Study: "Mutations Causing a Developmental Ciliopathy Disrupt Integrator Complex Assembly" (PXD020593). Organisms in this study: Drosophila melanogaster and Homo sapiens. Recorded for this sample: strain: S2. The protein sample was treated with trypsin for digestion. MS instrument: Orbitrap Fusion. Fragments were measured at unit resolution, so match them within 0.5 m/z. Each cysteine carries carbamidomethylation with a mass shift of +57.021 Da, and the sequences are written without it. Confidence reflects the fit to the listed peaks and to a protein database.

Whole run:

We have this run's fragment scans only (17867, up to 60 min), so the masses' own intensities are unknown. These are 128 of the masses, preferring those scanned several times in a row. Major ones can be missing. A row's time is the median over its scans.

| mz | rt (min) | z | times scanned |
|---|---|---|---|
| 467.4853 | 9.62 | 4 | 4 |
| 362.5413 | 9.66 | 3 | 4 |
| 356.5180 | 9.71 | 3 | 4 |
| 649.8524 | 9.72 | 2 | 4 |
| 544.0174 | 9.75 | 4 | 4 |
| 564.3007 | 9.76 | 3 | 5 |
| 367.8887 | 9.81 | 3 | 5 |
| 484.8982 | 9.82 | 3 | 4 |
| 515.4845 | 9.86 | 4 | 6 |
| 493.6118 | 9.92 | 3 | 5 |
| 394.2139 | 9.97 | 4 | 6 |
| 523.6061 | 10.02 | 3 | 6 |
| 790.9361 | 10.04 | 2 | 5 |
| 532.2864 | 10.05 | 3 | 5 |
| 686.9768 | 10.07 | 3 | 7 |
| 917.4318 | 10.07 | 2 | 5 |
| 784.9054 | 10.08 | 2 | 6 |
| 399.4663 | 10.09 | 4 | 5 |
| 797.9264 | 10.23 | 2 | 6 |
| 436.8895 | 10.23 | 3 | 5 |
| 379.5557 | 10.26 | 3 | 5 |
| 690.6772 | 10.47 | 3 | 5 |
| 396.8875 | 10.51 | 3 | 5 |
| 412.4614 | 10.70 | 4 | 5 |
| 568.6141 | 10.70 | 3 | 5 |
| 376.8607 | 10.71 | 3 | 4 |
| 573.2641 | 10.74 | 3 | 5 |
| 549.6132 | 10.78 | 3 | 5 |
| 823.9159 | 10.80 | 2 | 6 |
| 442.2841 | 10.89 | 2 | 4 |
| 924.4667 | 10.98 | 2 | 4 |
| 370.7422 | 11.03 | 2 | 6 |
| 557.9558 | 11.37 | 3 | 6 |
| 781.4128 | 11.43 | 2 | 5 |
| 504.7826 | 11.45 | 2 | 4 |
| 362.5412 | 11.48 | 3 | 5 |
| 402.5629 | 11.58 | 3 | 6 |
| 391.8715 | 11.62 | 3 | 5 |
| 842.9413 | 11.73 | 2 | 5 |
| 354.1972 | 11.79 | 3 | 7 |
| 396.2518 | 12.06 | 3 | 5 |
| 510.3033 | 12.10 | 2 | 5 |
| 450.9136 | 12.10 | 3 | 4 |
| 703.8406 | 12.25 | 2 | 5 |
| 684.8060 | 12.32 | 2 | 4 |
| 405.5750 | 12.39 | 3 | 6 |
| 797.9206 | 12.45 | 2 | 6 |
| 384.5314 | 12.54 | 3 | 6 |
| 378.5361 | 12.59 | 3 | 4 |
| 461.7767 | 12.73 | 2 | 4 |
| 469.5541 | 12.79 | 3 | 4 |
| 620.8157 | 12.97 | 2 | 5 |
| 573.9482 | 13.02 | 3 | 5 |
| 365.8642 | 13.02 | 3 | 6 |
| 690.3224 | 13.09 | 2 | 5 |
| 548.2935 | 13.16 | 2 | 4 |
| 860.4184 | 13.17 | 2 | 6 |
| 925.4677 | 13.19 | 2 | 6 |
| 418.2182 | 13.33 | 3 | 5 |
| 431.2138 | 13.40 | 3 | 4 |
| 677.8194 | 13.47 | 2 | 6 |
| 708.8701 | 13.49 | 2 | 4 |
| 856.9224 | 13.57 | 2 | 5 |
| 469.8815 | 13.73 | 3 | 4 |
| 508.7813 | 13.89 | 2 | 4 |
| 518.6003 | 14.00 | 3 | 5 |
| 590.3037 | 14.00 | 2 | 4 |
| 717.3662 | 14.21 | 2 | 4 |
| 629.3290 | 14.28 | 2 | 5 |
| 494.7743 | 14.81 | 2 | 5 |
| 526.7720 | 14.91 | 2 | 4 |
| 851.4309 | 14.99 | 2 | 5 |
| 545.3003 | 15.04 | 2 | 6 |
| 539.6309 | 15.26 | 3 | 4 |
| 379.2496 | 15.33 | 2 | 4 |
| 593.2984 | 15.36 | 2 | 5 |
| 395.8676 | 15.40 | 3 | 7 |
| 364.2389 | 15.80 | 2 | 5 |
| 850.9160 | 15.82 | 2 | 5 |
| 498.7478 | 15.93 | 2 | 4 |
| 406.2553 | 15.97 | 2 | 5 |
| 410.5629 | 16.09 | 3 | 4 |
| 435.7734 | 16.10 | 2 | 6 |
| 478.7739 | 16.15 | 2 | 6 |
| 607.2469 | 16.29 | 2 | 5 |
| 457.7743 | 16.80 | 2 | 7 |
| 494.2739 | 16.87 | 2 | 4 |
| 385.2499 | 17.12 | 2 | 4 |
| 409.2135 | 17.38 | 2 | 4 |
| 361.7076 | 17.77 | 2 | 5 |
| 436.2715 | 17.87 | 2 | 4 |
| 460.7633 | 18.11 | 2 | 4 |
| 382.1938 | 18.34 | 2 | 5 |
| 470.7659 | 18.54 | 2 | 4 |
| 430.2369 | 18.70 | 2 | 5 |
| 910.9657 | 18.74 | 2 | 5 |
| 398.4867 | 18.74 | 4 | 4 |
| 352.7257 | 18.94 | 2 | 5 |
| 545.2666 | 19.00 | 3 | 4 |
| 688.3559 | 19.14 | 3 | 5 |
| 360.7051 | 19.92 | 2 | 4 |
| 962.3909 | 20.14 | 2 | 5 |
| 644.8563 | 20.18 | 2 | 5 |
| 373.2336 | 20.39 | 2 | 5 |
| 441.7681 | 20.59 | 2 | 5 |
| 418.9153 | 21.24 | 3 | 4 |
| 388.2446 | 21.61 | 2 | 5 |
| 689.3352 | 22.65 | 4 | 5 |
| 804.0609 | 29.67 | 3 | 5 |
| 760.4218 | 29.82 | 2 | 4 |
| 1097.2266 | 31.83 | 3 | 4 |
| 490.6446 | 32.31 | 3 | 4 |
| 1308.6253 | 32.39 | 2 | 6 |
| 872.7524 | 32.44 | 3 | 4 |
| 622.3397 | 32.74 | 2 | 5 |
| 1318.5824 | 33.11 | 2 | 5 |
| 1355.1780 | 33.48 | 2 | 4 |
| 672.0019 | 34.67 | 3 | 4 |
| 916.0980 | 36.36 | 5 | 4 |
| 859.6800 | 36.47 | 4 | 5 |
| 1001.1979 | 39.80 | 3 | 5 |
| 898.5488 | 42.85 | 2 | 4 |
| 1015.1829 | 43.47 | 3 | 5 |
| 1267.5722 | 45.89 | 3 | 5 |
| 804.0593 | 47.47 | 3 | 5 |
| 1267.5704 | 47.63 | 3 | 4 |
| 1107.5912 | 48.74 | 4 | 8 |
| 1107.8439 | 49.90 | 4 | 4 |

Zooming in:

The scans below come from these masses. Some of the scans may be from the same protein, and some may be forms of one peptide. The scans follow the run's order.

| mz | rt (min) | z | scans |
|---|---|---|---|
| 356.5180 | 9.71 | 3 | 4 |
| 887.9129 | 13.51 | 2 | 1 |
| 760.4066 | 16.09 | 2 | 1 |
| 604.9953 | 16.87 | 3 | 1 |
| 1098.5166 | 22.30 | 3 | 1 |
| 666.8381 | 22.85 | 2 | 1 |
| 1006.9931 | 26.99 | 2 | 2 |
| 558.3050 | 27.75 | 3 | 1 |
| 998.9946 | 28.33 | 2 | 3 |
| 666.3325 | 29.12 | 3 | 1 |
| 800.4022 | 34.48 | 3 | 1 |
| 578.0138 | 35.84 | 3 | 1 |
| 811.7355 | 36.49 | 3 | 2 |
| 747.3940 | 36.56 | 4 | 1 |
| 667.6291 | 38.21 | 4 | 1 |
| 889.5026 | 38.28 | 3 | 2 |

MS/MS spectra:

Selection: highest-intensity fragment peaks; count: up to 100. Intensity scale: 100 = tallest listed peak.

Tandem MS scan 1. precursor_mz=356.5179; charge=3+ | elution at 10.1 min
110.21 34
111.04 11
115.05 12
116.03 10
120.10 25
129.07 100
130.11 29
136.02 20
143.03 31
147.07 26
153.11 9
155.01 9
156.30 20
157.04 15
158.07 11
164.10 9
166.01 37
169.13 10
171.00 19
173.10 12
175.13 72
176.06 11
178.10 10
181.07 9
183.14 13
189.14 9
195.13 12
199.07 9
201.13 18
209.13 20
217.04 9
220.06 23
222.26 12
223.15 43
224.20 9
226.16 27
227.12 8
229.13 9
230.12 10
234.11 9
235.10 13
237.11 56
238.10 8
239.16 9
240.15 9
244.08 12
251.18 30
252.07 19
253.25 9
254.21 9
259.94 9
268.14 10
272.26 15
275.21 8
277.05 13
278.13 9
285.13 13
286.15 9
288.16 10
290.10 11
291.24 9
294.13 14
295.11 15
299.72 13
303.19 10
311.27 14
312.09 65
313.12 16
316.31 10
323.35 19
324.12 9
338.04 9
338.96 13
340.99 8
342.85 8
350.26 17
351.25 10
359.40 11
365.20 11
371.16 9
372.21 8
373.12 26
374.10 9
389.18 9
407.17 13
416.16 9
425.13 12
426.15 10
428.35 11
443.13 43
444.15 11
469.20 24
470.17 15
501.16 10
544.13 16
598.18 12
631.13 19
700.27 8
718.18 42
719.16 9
Ranking:
- VHISSTMHR [99%]
Labelled peaks:
y1+ 175.13
y2+ 312.09
y3+ 443.13
y4+ 544.13
y5+ 631.13
y5++ 316.31
y6+ 718.18
y7++ 416.16
b2+ 237.11
imm H 110.21
y3+ iso1 444.15
y6+ iso1 719.16

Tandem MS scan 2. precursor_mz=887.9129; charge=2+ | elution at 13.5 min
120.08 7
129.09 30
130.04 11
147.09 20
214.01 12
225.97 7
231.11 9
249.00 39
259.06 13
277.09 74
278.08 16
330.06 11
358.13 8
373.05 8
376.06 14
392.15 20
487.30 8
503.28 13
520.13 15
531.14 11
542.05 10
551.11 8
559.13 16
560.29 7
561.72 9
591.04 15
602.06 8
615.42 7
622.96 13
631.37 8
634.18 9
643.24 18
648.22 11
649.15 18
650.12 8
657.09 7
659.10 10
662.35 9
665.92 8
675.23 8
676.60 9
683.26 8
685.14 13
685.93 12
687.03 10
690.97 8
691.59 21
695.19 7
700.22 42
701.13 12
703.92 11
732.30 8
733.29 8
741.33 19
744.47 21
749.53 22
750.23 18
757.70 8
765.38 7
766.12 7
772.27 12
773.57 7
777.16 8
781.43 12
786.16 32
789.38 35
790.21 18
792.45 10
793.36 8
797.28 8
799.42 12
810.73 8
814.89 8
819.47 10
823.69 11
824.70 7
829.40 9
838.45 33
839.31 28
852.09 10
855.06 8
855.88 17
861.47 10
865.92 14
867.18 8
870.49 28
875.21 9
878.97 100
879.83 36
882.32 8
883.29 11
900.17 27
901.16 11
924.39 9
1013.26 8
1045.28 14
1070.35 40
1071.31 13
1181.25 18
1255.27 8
Ranking:
- EFVNSQGLNHEQNMK [99%]
Labelled peaks:
y1+ 147.09
y3+ 392.15
y4+ 520.13
y5+ 649.15
y6+ 786.16
y7+ 900.17
y8+ 1013.26
y9+ 1070.35
y11++ 643.24
y12++ 700.22
b2+ 277.09
b3+ 376.06
b8+ 875.21
b11+ 1255.27
y7-H2O+ 882.32
b2-H2O+ 259.06
b3-H2O+ 358.13
b5-H2O+ 559.13
a2+ 249.00
p-H2O++ 878.97
imm F 120.08
y5+ iso1 650.12
y7+ iso1 901.16
y9+ iso1 1071.31

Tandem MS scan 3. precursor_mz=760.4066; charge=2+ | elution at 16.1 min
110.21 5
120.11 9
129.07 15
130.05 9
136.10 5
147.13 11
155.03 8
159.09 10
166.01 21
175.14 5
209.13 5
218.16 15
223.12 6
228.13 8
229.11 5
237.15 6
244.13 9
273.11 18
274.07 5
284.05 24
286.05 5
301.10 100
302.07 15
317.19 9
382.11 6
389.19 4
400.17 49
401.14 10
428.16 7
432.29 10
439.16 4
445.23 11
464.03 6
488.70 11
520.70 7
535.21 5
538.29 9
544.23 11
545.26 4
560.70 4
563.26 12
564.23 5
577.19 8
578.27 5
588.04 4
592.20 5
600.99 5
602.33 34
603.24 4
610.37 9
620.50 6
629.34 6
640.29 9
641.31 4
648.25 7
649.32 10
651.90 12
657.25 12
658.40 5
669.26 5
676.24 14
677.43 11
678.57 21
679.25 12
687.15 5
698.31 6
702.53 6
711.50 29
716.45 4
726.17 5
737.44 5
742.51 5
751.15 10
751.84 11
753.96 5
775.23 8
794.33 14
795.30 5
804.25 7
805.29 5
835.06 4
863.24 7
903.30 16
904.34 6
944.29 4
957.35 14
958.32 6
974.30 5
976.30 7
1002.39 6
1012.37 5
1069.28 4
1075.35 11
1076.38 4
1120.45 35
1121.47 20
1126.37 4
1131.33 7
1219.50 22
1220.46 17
Ranking:
- YHVYYHLVQVAK [99%]
Labelled peaks:
y3+ 317.19
y4+ 445.23
y5+ 544.23
y6+ 657.25
y7+ 794.33
y8+ 957.35
y9+ 1120.45
y9++ 560.70
y10+ 1219.50
y10++ 610.37
b2+ 301.10
b3+ 400.17
b4+ 563.26
b5+ 726.17
b6+ 863.24
b6++ 432.29
b7+ 976.30
b7++ 488.70
b8+ 1075.35
b8++ 538.29
b9++ 602.33
b10++ 651.90
y4-NH3+ 428.16
y6-NH3+ 640.29
b3-H2O+ 382.11
a2+ 273.11
a4+ 535.21
p-H2O++ 751.15
b3+ iso1 401.14
y5+ iso1 545.26
b4+ iso1 564.23
y6-NH3+ iso1 641.31
y6+ iso1 658.40
y7+ iso1 795.30
b8+ iso1 1076.38
y9+ iso1 1121.47
y10+ iso1 1220.46

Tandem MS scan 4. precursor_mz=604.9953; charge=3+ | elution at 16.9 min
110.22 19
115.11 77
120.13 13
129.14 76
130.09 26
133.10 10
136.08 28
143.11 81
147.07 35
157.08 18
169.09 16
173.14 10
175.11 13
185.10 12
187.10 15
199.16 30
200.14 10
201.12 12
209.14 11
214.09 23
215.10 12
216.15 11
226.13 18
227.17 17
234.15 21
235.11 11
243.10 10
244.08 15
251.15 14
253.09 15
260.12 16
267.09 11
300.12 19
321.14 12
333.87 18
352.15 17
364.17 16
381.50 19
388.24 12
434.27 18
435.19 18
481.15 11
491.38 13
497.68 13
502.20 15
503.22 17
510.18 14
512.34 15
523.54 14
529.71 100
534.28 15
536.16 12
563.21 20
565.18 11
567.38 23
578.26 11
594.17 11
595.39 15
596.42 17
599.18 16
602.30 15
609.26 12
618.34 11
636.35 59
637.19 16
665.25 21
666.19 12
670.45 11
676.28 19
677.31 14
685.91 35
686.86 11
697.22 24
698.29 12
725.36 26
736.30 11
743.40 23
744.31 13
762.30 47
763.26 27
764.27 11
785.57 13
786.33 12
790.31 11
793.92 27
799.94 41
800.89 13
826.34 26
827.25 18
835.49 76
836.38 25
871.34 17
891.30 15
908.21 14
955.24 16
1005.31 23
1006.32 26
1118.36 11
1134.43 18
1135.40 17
Ranking:
- LLHDVTKDTNLELSSK [99%]
Labelled peaks:
y1+ 147.07
y2+ 234.15
y3+ 321.14
y4+ 434.27
y5+ 563.21
y6+ 676.28
y11++ 618.34
y13++ 725.36
y14++ 793.92
y14+++ 529.71
b3+ 364.17
b5+ 578.26
b9++ 512.34
y1-H2O+ 129.14
a2+ 199.16
p-H2O+++ 599.18
imm H 110.22

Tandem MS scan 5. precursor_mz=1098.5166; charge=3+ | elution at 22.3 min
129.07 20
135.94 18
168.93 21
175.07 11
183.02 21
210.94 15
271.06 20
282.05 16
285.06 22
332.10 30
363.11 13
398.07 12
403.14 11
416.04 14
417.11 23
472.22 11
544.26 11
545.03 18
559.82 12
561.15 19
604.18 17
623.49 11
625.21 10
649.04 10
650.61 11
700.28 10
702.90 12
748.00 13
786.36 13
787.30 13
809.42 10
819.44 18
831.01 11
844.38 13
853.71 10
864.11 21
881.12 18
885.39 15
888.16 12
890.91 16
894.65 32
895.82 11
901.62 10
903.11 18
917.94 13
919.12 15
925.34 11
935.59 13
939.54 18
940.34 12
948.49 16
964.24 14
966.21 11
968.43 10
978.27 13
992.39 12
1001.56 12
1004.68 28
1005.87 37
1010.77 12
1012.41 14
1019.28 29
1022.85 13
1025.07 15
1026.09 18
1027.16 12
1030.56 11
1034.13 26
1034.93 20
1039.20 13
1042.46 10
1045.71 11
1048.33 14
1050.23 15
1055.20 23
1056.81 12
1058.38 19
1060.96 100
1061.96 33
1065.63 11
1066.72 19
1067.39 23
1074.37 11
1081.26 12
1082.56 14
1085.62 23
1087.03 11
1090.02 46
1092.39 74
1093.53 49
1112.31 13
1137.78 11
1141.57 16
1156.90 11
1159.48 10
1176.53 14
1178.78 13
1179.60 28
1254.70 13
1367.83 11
Ranking:
- LPAYVQFYEDHREFVNSQGLNHEQNMK [99%]
Labelled peaks:
y6+ 786.36
y15++ 888.16
y16++ 966.21
y18++ 1092.39
y26+++ 1060.96
b3+ 282.05
b5+ 544.26
b7+ 819.44
b21++ 1254.70
y1-H2O+ 129.07
imm Y 135.94

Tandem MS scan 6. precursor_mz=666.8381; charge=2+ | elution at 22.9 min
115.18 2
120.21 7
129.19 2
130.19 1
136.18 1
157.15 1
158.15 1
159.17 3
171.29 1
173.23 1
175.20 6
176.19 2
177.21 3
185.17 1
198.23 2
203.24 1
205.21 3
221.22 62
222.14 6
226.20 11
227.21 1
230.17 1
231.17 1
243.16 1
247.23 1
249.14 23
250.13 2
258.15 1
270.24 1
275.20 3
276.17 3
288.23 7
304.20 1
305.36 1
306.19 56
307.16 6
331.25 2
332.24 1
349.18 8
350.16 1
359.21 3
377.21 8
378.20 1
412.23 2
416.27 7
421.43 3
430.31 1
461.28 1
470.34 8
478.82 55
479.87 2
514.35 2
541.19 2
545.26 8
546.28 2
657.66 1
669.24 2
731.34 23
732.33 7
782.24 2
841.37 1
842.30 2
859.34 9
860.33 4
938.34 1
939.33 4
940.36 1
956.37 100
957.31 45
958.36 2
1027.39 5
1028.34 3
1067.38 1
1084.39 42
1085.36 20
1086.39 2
Ranking:
- TFGAPQWEQLR [99%]
Labelled peaks:
y1+ 175.20
y3+ 416.27
y4+ 545.26
y5+ 731.34
y6+ 859.34
y7+ 956.37
y7++ 478.82
y8++ 514.35
y9+ 1084.39
b2+ 249.14
b3+ 306.19
b4+ 377.21
y6-NH3+ 842.30
y7-NH3+ 939.33
b4-H2O+ 359.21
a2+ 221.22
a4+ 349.18
imm F 120.21
imm W 159.17
b4+ iso1 378.20
y4+ iso1 546.28
y5+ iso1 732.33
y6+ iso1 860.33
y7-NH3+ iso1 940.36
y7+ iso1 957.31
y9+ iso1 1085.36

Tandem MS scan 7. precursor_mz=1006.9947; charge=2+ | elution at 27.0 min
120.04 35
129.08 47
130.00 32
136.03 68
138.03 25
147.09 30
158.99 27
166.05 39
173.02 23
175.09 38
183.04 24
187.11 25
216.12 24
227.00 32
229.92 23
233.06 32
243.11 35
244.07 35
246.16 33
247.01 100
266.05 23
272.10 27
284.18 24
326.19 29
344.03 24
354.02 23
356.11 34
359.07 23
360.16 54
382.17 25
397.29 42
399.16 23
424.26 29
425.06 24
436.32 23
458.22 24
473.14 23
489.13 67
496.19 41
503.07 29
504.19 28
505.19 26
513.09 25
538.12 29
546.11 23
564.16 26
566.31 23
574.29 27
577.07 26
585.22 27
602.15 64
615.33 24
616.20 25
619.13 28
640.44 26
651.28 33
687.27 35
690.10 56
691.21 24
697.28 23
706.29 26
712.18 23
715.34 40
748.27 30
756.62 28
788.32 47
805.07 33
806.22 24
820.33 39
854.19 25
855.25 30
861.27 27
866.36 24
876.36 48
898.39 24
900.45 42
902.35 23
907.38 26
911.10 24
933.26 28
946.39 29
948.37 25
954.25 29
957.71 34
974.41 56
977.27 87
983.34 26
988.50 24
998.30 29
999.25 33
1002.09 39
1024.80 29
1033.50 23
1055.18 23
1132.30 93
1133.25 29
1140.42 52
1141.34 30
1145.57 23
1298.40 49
Ranking:
- VM(ox)IELLGTYTADNACVAR [99%]
Labelled peaks:
y1+ 175.09
y2+ 246.16
y6+ 690.10
y7+ 805.07
y8+ 876.36
y9+ 977.27
y10+ 1140.42
y12+ 1298.40
y13++ 706.29
y17++ 957.71
b2+ 247.01
b3+ 360.16
b4+ 489.13
b5+ 602.15
b6+ 715.34
b6-H2O+ 697.28
a5+ 574.29
imm Y 136.03
y6+ iso1 691.21
y10+ iso1 1141.34

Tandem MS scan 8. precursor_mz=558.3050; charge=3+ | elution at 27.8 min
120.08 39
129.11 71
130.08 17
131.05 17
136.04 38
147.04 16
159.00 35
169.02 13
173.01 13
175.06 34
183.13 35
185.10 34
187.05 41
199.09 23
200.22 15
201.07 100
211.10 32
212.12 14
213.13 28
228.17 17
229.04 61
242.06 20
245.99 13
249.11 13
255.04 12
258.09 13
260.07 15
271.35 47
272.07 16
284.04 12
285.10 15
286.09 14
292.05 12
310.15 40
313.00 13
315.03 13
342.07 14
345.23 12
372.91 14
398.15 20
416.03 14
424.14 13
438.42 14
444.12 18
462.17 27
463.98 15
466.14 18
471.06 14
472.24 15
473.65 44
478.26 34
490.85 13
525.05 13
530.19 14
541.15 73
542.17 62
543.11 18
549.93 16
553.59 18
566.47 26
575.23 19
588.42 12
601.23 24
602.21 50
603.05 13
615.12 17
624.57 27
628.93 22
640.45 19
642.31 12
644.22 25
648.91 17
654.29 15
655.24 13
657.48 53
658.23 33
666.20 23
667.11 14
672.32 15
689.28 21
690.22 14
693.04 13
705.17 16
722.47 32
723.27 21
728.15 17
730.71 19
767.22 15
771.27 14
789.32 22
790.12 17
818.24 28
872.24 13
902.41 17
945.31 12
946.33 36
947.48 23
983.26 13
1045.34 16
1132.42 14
Ranking:
- DLLQAWKENLSTVR [99%]
Labelled peaks:
y1+ 175.06
y4+ 462.17
y5+ 575.23
y6+ 689.28
y7+ 818.24
y8+ 946.33
y8++ 473.65
y9+ 1132.42
y10++ 602.21
y11++ 666.20
b2+ 229.04
b3+ 342.07
b5+ 541.15
b9++ 549.93
a2+ 201.07
imm W 159.00
y8+ iso1 947.48

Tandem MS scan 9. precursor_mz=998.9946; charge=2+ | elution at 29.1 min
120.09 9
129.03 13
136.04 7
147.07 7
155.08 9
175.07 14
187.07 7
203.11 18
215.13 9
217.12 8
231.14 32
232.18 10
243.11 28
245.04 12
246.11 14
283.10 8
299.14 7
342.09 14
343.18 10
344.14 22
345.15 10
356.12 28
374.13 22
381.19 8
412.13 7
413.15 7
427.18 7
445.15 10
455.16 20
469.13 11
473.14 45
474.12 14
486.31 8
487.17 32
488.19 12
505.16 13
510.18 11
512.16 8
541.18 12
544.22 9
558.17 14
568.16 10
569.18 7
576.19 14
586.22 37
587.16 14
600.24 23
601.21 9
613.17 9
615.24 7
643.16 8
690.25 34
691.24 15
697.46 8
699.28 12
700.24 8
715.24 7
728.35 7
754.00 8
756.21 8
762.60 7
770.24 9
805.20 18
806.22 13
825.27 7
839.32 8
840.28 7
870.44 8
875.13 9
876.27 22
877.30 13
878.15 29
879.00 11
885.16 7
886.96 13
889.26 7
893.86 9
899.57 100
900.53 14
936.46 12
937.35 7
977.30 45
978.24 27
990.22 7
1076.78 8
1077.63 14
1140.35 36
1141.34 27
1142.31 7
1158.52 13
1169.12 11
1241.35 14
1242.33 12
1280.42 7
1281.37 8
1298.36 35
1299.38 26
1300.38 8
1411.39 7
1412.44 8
Compared with scan 7, this peptide measures about 16.00 Da lighter. Recurring here: that scan's y1+, y2+, y6+, y7+, y8+, y9+, y10+ and y12+. Shifted by that mass: scan 7's b2+ to 231.14, b3+ to 344.14, b4+ to 473.14, b5+ to 586.22, b6+ to 699.28.
Ranking:
- VMIELLGTYTADNACVAR [99%]
Labelled peaks:
y1+ 175.07
y2+ 246.11
y3+ 345.15
y4+ 505.16
y5+ 576.19
y6+ 690.25
y7+ 805.20
y8+ 876.27
y9+ 977.30
y10+ 1140.35
y11+ 1241.35
y12+ 1298.36
b2+ 231.14
b3+ 344.14
b4+ 473.14
b5+ 586.22
b6+ 699.28
b7+ 756.21
y4-H2O+ 487.17
y12-H2O+ 1280.42
y12-NH3+ 1281.37
b4-H2O+ 455.16
b5-H2O+ 568.16
b8-H2O+ 839.32
a2+ 203.11
a4+ 445.15
a7+ 728.35
y5-H2O+ or a5+ 558.17
imm Y 136.04
b4+ iso1 474.12
y4-H2O+ iso1 488.19
b5+ iso1 587.16
y6+ iso1 691.24
y8+ iso1 877.30
y9+ iso1 978.24
y10+ iso1 1141.34
y11+ iso1 1242.33
y12+ iso1 1299.38

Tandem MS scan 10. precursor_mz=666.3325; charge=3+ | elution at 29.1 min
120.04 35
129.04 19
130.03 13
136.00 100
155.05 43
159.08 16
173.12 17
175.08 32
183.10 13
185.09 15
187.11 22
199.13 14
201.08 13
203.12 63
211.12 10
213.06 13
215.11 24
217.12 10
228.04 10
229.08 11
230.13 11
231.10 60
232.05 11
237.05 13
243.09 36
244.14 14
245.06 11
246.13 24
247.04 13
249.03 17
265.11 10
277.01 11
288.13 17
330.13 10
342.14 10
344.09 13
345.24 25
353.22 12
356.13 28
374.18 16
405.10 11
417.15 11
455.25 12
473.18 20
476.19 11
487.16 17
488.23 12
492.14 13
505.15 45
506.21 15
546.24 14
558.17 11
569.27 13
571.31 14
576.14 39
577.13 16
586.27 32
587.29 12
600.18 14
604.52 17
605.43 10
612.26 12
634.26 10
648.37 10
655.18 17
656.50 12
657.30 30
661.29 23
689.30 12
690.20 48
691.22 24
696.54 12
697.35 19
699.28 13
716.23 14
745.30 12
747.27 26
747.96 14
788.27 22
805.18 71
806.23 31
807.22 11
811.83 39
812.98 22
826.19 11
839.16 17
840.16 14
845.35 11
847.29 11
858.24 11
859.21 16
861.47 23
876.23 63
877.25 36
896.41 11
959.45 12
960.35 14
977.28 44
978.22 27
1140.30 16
The same neutral mass as scan 9, in a different charge state and at about the same time. The peaks in common include scan 9's y3+, y4+, y5+, y6+, y7+, y8+, y9+ and y10+.
Ranking:
- VMIELLGTYTADNACVAR [99%]
Labelled peaks:
y1+ 175.08
y2+ 246.13
y3+ 345.24
y4+ 505.15
y5+ 576.14
y6+ 690.20
y7+ 805.18
y8+ 876.23
y9+ 977.28
y10+ 1140.30
b2+ 231.10
b3+ 344.09
b4+ 473.18
b5+ 586.27
b6+ 699.28
y4-H2O+ 487.16
y7-NH3+ 788.27
a2+ 203.12
y5-H2O+ or a5+ 558.17
imm Y 136.00
y4+ iso1 506.21
y5+ iso1 577.13
b5+ iso1 587.29
y6+ iso1 691.22
y7+ iso1 806.23
y8+ iso1 877.25
y9+ iso1 978.22

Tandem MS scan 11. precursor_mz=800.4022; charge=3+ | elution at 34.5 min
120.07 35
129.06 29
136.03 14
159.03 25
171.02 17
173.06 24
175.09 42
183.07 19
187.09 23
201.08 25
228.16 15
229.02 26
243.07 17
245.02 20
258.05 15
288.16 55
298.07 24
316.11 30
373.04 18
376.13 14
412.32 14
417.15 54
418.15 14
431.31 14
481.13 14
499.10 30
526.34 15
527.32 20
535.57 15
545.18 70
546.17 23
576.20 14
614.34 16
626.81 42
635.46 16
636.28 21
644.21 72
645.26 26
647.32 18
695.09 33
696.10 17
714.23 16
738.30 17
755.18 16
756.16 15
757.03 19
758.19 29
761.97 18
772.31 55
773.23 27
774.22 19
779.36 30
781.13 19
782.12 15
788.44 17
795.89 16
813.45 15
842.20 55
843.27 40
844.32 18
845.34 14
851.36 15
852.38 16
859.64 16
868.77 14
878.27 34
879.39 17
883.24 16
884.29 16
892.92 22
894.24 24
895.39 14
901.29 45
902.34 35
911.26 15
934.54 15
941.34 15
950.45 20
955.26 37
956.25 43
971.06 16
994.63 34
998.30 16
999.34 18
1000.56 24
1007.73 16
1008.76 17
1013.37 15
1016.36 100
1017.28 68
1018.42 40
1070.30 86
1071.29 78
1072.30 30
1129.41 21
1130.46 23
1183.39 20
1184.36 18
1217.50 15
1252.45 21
Ranking:
- (ac)-MTSHPVFIDLSLDEQVQELR [99%]
Labelled peaks:
y1+ 175.09
y2+ 288.16
y3+ 417.15
y4+ 545.18
y5+ 644.21
y6+ 772.31
y7+ 901.29
y8+ 1016.36
y9+ 1129.41
y13++ 779.36
b4+ 499.10
b6+ 695.09
b7+ 842.20
b8+ 955.26
b9+ 1070.30
b9++ 535.57
b10+ 1183.39
b15++ 878.27
y8-NH3+ 999.34
b4-H2O+ 481.13
b11-H2O++ 626.81
imm F 120.07
y3+ iso1 418.15
y4+ iso1 546.17
y5+ iso1 645.26
b6+ iso1 696.10
y6+ iso1 773.23
y8+ iso1 1017.28
b10+ iso1 1184.36

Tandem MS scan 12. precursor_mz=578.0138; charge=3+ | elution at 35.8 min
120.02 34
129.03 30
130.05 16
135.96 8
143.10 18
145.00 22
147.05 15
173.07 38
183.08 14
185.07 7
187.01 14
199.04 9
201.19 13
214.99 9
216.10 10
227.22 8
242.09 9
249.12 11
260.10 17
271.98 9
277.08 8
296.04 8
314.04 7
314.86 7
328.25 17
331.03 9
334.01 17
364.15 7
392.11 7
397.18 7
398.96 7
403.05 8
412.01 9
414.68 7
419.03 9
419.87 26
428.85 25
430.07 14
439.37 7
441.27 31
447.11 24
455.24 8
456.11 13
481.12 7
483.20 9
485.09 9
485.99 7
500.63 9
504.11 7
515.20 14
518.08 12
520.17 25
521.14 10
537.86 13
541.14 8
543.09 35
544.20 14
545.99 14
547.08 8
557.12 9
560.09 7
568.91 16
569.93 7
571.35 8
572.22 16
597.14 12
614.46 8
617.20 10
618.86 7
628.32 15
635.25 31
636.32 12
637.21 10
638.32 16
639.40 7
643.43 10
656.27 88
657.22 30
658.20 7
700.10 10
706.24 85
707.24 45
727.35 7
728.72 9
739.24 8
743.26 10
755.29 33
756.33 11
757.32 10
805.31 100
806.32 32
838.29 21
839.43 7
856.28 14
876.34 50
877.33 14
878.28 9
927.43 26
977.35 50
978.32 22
Ranking:
- SKDVLLVTAVADFILK [99%]
Labelled peaks:
y1+ 147.05
y2+ 260.10
y3++ 187.01
y4+ 520.17
y5+ 635.25
y6+ 706.24
y7+ 805.31
y7++ 403.05
y8+ 876.34
y9+ 977.35
b3+ 331.03
b5+ 543.09
b5++ 271.98
b6+ 656.27
b7+ 755.29
b8+ 856.28
b8++ 428.85
b9+ 927.43
y5-H2O+ 617.20
b3-NH3+ 314.04
b9-H2O++ 455.24
a5+ 515.20
a7+ 727.35
imm F 120.02
y4+ iso1 521.14
b5+ iso1 544.20
y5+ iso1 636.32
b6+ iso1 657.22
y6+ iso1 707.24
b7+ iso1 756.33
y7+ iso1 806.32
y8+ iso1 877.33
y9+ iso1 978.32

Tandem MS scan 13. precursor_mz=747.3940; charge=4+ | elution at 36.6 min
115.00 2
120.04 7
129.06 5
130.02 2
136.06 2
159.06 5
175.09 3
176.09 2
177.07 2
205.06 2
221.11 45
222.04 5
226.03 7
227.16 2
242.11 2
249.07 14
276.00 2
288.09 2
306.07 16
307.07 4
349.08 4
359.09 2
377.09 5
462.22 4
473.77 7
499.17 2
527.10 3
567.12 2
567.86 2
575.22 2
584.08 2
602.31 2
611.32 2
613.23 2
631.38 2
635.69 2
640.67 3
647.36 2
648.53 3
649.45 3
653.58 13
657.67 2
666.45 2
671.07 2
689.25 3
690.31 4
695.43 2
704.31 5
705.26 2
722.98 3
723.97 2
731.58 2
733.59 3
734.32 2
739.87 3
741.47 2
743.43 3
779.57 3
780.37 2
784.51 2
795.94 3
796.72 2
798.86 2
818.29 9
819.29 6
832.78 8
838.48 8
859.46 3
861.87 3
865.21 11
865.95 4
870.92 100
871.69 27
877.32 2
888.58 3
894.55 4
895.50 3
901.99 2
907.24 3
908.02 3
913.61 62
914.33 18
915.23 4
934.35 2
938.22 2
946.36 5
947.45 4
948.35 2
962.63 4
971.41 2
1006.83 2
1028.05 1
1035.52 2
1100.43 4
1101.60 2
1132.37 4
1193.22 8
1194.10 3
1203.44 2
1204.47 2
Relative to scan 8, this peptide measures about 1313.65 Da heavier. The peaks in common include scan 8's y1+, y4+, y5+, y6+, y7+, y8+ and y9+.
Ranking:
- TFGAPQWEQLRDLLQAWKENLSTVR [99%]
Labelled peaks:
y1+ 175.09
y4+ 462.22
y5+ 575.22
y6+ 689.25
y7+ 818.29
y8+ 946.36
y9+ 1132.37
y10+ 1203.44
y12++ 722.98
y13++ 779.57
y19++ 1193.22
y21+++ 870.92
y23+++ 913.61
b2+ 249.07
b3+ 306.07
b4+ 377.09
a2+ 221.11
y20-H2O+++ or y20-NH3+++ 832.78
imm F 120.04
imm W 159.06
y10+ iso1 1204.47

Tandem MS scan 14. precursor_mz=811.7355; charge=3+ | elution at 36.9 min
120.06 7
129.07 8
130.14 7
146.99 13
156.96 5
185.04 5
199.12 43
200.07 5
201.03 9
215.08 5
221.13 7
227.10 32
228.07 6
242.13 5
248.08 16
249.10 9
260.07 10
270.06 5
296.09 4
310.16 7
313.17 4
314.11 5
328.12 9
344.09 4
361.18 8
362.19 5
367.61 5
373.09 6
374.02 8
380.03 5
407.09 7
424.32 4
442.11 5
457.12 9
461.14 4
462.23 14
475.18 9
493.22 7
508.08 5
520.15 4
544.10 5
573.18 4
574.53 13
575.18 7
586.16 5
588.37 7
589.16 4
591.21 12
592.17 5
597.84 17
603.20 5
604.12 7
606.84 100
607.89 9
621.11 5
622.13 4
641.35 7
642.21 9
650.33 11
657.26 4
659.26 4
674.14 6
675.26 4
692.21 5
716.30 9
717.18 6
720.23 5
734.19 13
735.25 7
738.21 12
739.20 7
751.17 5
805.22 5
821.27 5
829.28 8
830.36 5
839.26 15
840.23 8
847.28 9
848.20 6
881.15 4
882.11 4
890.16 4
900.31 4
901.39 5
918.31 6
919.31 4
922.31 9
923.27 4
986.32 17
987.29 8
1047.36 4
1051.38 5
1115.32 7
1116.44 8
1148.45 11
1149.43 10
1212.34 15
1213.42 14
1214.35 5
Ranking:
- LLTFMQLAESSPEM(ox)TFETLTK [99%]
Labelled peaks:
y1+ 146.99
y2+ 248.08
y3+ 361.18
y4+ 462.23
y5+ 591.21
y6+ 738.21
y7+ 839.26
y8+ 986.32
y9+ 1115.32
y10+ 1212.34
y10++ 606.84
y11++ 650.33
b2+ 227.10
b3+ 328.12
b4+ 475.18
b6+ 734.19
b7+ 847.28
b8+ 918.31
b9+ 1047.36
b16++ 922.31
y1-H2O+ 129.07
y3-NH3+ 344.09
y5-H2O+ 573.18
y6-H2O+ 720.23
y7-H2O+ 821.27
y10-H2O++ 597.84
b4-H2O+ 457.12
b6-H2O+ 716.30
b8-NH3+ 901.39
b10-H2O+ 1116.44
a2+ 199.12
imm F 120.06
y5+ iso1 592.17
b6+ iso1 735.25
y6+ iso1 739.20
y7+ iso1 840.23
b7+ iso1 848.20
y8+ iso1 987.29
y10+ iso1 1213.42

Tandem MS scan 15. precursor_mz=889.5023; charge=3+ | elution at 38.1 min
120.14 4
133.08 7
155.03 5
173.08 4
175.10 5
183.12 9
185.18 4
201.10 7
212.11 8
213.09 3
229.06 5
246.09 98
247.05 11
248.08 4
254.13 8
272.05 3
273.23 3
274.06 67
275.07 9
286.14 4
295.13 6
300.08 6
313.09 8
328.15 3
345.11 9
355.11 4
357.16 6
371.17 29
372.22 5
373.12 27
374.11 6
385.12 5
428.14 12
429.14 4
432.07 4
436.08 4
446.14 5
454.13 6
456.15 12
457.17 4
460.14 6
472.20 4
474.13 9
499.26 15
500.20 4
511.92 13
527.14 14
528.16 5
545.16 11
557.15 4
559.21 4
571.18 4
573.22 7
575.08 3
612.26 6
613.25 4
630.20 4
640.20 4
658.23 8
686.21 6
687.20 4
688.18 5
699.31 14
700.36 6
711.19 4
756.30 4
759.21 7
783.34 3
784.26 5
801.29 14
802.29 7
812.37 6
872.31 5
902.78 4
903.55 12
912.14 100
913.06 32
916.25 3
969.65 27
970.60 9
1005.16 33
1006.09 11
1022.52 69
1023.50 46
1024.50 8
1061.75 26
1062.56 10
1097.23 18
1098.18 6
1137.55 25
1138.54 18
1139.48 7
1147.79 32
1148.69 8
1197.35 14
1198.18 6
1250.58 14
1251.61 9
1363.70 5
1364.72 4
Ranking:
- CIVTALADPNTFLLDPLLSLKPVR [99%]
Labelled peaks:
y1+ 175.10
y2+ 274.06
y3+ 371.17
y4+ 499.26
y5+ 612.26
y6+ 699.31
y7+ 812.37
y9+ 1022.52
y9++ 511.92
y10+ 1137.55
y11+ 1250.58
y12+ 1363.70
y16++ 912.14
y17++ 969.65
y18++ 1005.16
y19++ 1061.75
y20++ 1097.23
y21++ 1147.79
b3+ 373.12
b4+ 474.13
b5+ 545.16
b6+ 658.23
b3-H2O+ 355.11
b4-H2O+ 456.15
b5-H2O+ 527.14
b6-H2O+ 640.20
a2+ 246.09
a3+ 345.11
a4+ 446.14
y22++ or b22++ 1197.35
y3+ iso1 372.22
b3+ iso1 374.11
b4-H2O+ iso1 457.17
y4+ iso1 500.20
b5-H2O+ iso1 528.16
y6+ iso1 700.36
y9+ iso1 1023.50
y10+ iso1 1138.54
y11+ iso1 1251.61
y12+ iso1 1364.72

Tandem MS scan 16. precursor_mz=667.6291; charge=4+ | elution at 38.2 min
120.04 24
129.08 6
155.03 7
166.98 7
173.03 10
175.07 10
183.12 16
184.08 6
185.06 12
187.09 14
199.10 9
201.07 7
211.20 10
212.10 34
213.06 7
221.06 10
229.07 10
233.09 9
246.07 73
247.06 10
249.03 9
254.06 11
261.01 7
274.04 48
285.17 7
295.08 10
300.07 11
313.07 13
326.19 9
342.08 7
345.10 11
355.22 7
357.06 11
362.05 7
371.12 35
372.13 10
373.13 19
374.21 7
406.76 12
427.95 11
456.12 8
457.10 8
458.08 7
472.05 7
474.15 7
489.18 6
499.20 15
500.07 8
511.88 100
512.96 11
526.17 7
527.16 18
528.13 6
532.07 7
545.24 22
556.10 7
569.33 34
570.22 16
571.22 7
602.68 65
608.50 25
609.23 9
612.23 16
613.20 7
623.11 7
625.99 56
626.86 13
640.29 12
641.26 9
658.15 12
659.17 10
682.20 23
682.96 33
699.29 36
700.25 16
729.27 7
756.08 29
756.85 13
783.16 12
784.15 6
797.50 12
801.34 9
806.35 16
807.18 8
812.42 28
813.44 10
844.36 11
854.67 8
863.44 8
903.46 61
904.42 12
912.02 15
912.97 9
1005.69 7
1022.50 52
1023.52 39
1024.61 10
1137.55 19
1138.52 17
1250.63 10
Ranking:
- CIVTALADPNTFLLDPLLSLKPVR via the M+1 peak [99%]
Labelled peaks:
y1+ 175.07
y3+ 371.12
y4+ 499.20
y5+ 612.23
y6+ 699.29
y7+ 812.42
y7++ 406.76
y9+ 1022.50
y9++ 511.88
y10+ 1137.55
y10++ 569.33
y11+ 1250.63
y11++ 625.99
y13++ 756.08
y14++ 806.35
y15++ 863.44
y16++ 912.02
b3+ 373.13
b4+ 474.15
b5+ 545.24
b6+ 658.15
b7+ 729.27
b8+ 844.36
y14-H2O++ 797.50
b4-H2O+ 456.12
b5-H2O+ 527.16
a2+ 246.07
a3+ 345.10
y2+ or b2+ 274.04
imm F 120.04
y3+ iso1 372.13
b5-H2O+ iso1 528.13
y5+ iso1 613.20
y6+ iso1 700.25
y7+ iso1 813.44
y9+ iso1 1023.52
y10+ iso1 1138.52

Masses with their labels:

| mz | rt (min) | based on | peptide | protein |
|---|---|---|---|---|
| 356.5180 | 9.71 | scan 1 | VHISSTMHR | eIF3m |
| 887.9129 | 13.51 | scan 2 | EFVNSQGLNHEQNMK | eIF3m |
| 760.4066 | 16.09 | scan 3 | YHVYYHLVQVAK | eIF3m |
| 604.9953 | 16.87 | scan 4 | LLHDVTKDTNLELSSK | eIF3m |
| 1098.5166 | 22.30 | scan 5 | LPAYVQFYEDHREFVNSQGLNHEQNMK | eIF3m |
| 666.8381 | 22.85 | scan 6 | TFGAPQWEQLR | eIF3m |
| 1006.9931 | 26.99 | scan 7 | VM(ox)IELLGTYTADNACVAR | eIF3m |
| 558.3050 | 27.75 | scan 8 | DLLQAWKENLSTVR | eIF3m |
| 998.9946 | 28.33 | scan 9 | VMIELLGTYTADNACVAR | eIF3m |
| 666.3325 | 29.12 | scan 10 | VMIELLGTYTADNACVAR | eIF3m |
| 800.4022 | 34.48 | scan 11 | (ac)-MTSHPVFIDLSLDEQVQELR | eIF3m |
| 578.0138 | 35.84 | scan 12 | SKDVLLVTAVADFILK | Nup75 |
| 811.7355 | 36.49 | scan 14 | LLTFMQLAESSPEM(ox)TFETLTK | eIF3m |
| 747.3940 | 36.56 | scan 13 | TFGAPQWEQLRDLLQAWKENLSTVR | eIF3m |
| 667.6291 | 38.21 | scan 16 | CIVTALADPNTFLLDPLLSLKPVR via the M+1 peak | eIF3m |
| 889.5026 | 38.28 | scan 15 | CIVTALADPNTFLLDPLLSLKPVR | eIF3m |

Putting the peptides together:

- Scans 1, 2, 3, 4, 5, 6, 7, 8, 9, 10, 11, 13, 14, 15 and 16: 12 peptides of Eukaryotic translation initiation factor 3 subunit M (eIF3m, Q7JVI3). These scans cover residues 1-20, 123-134, 169-202, 208-231, 250-276, 280-300 and 333-366 of its 387 residues.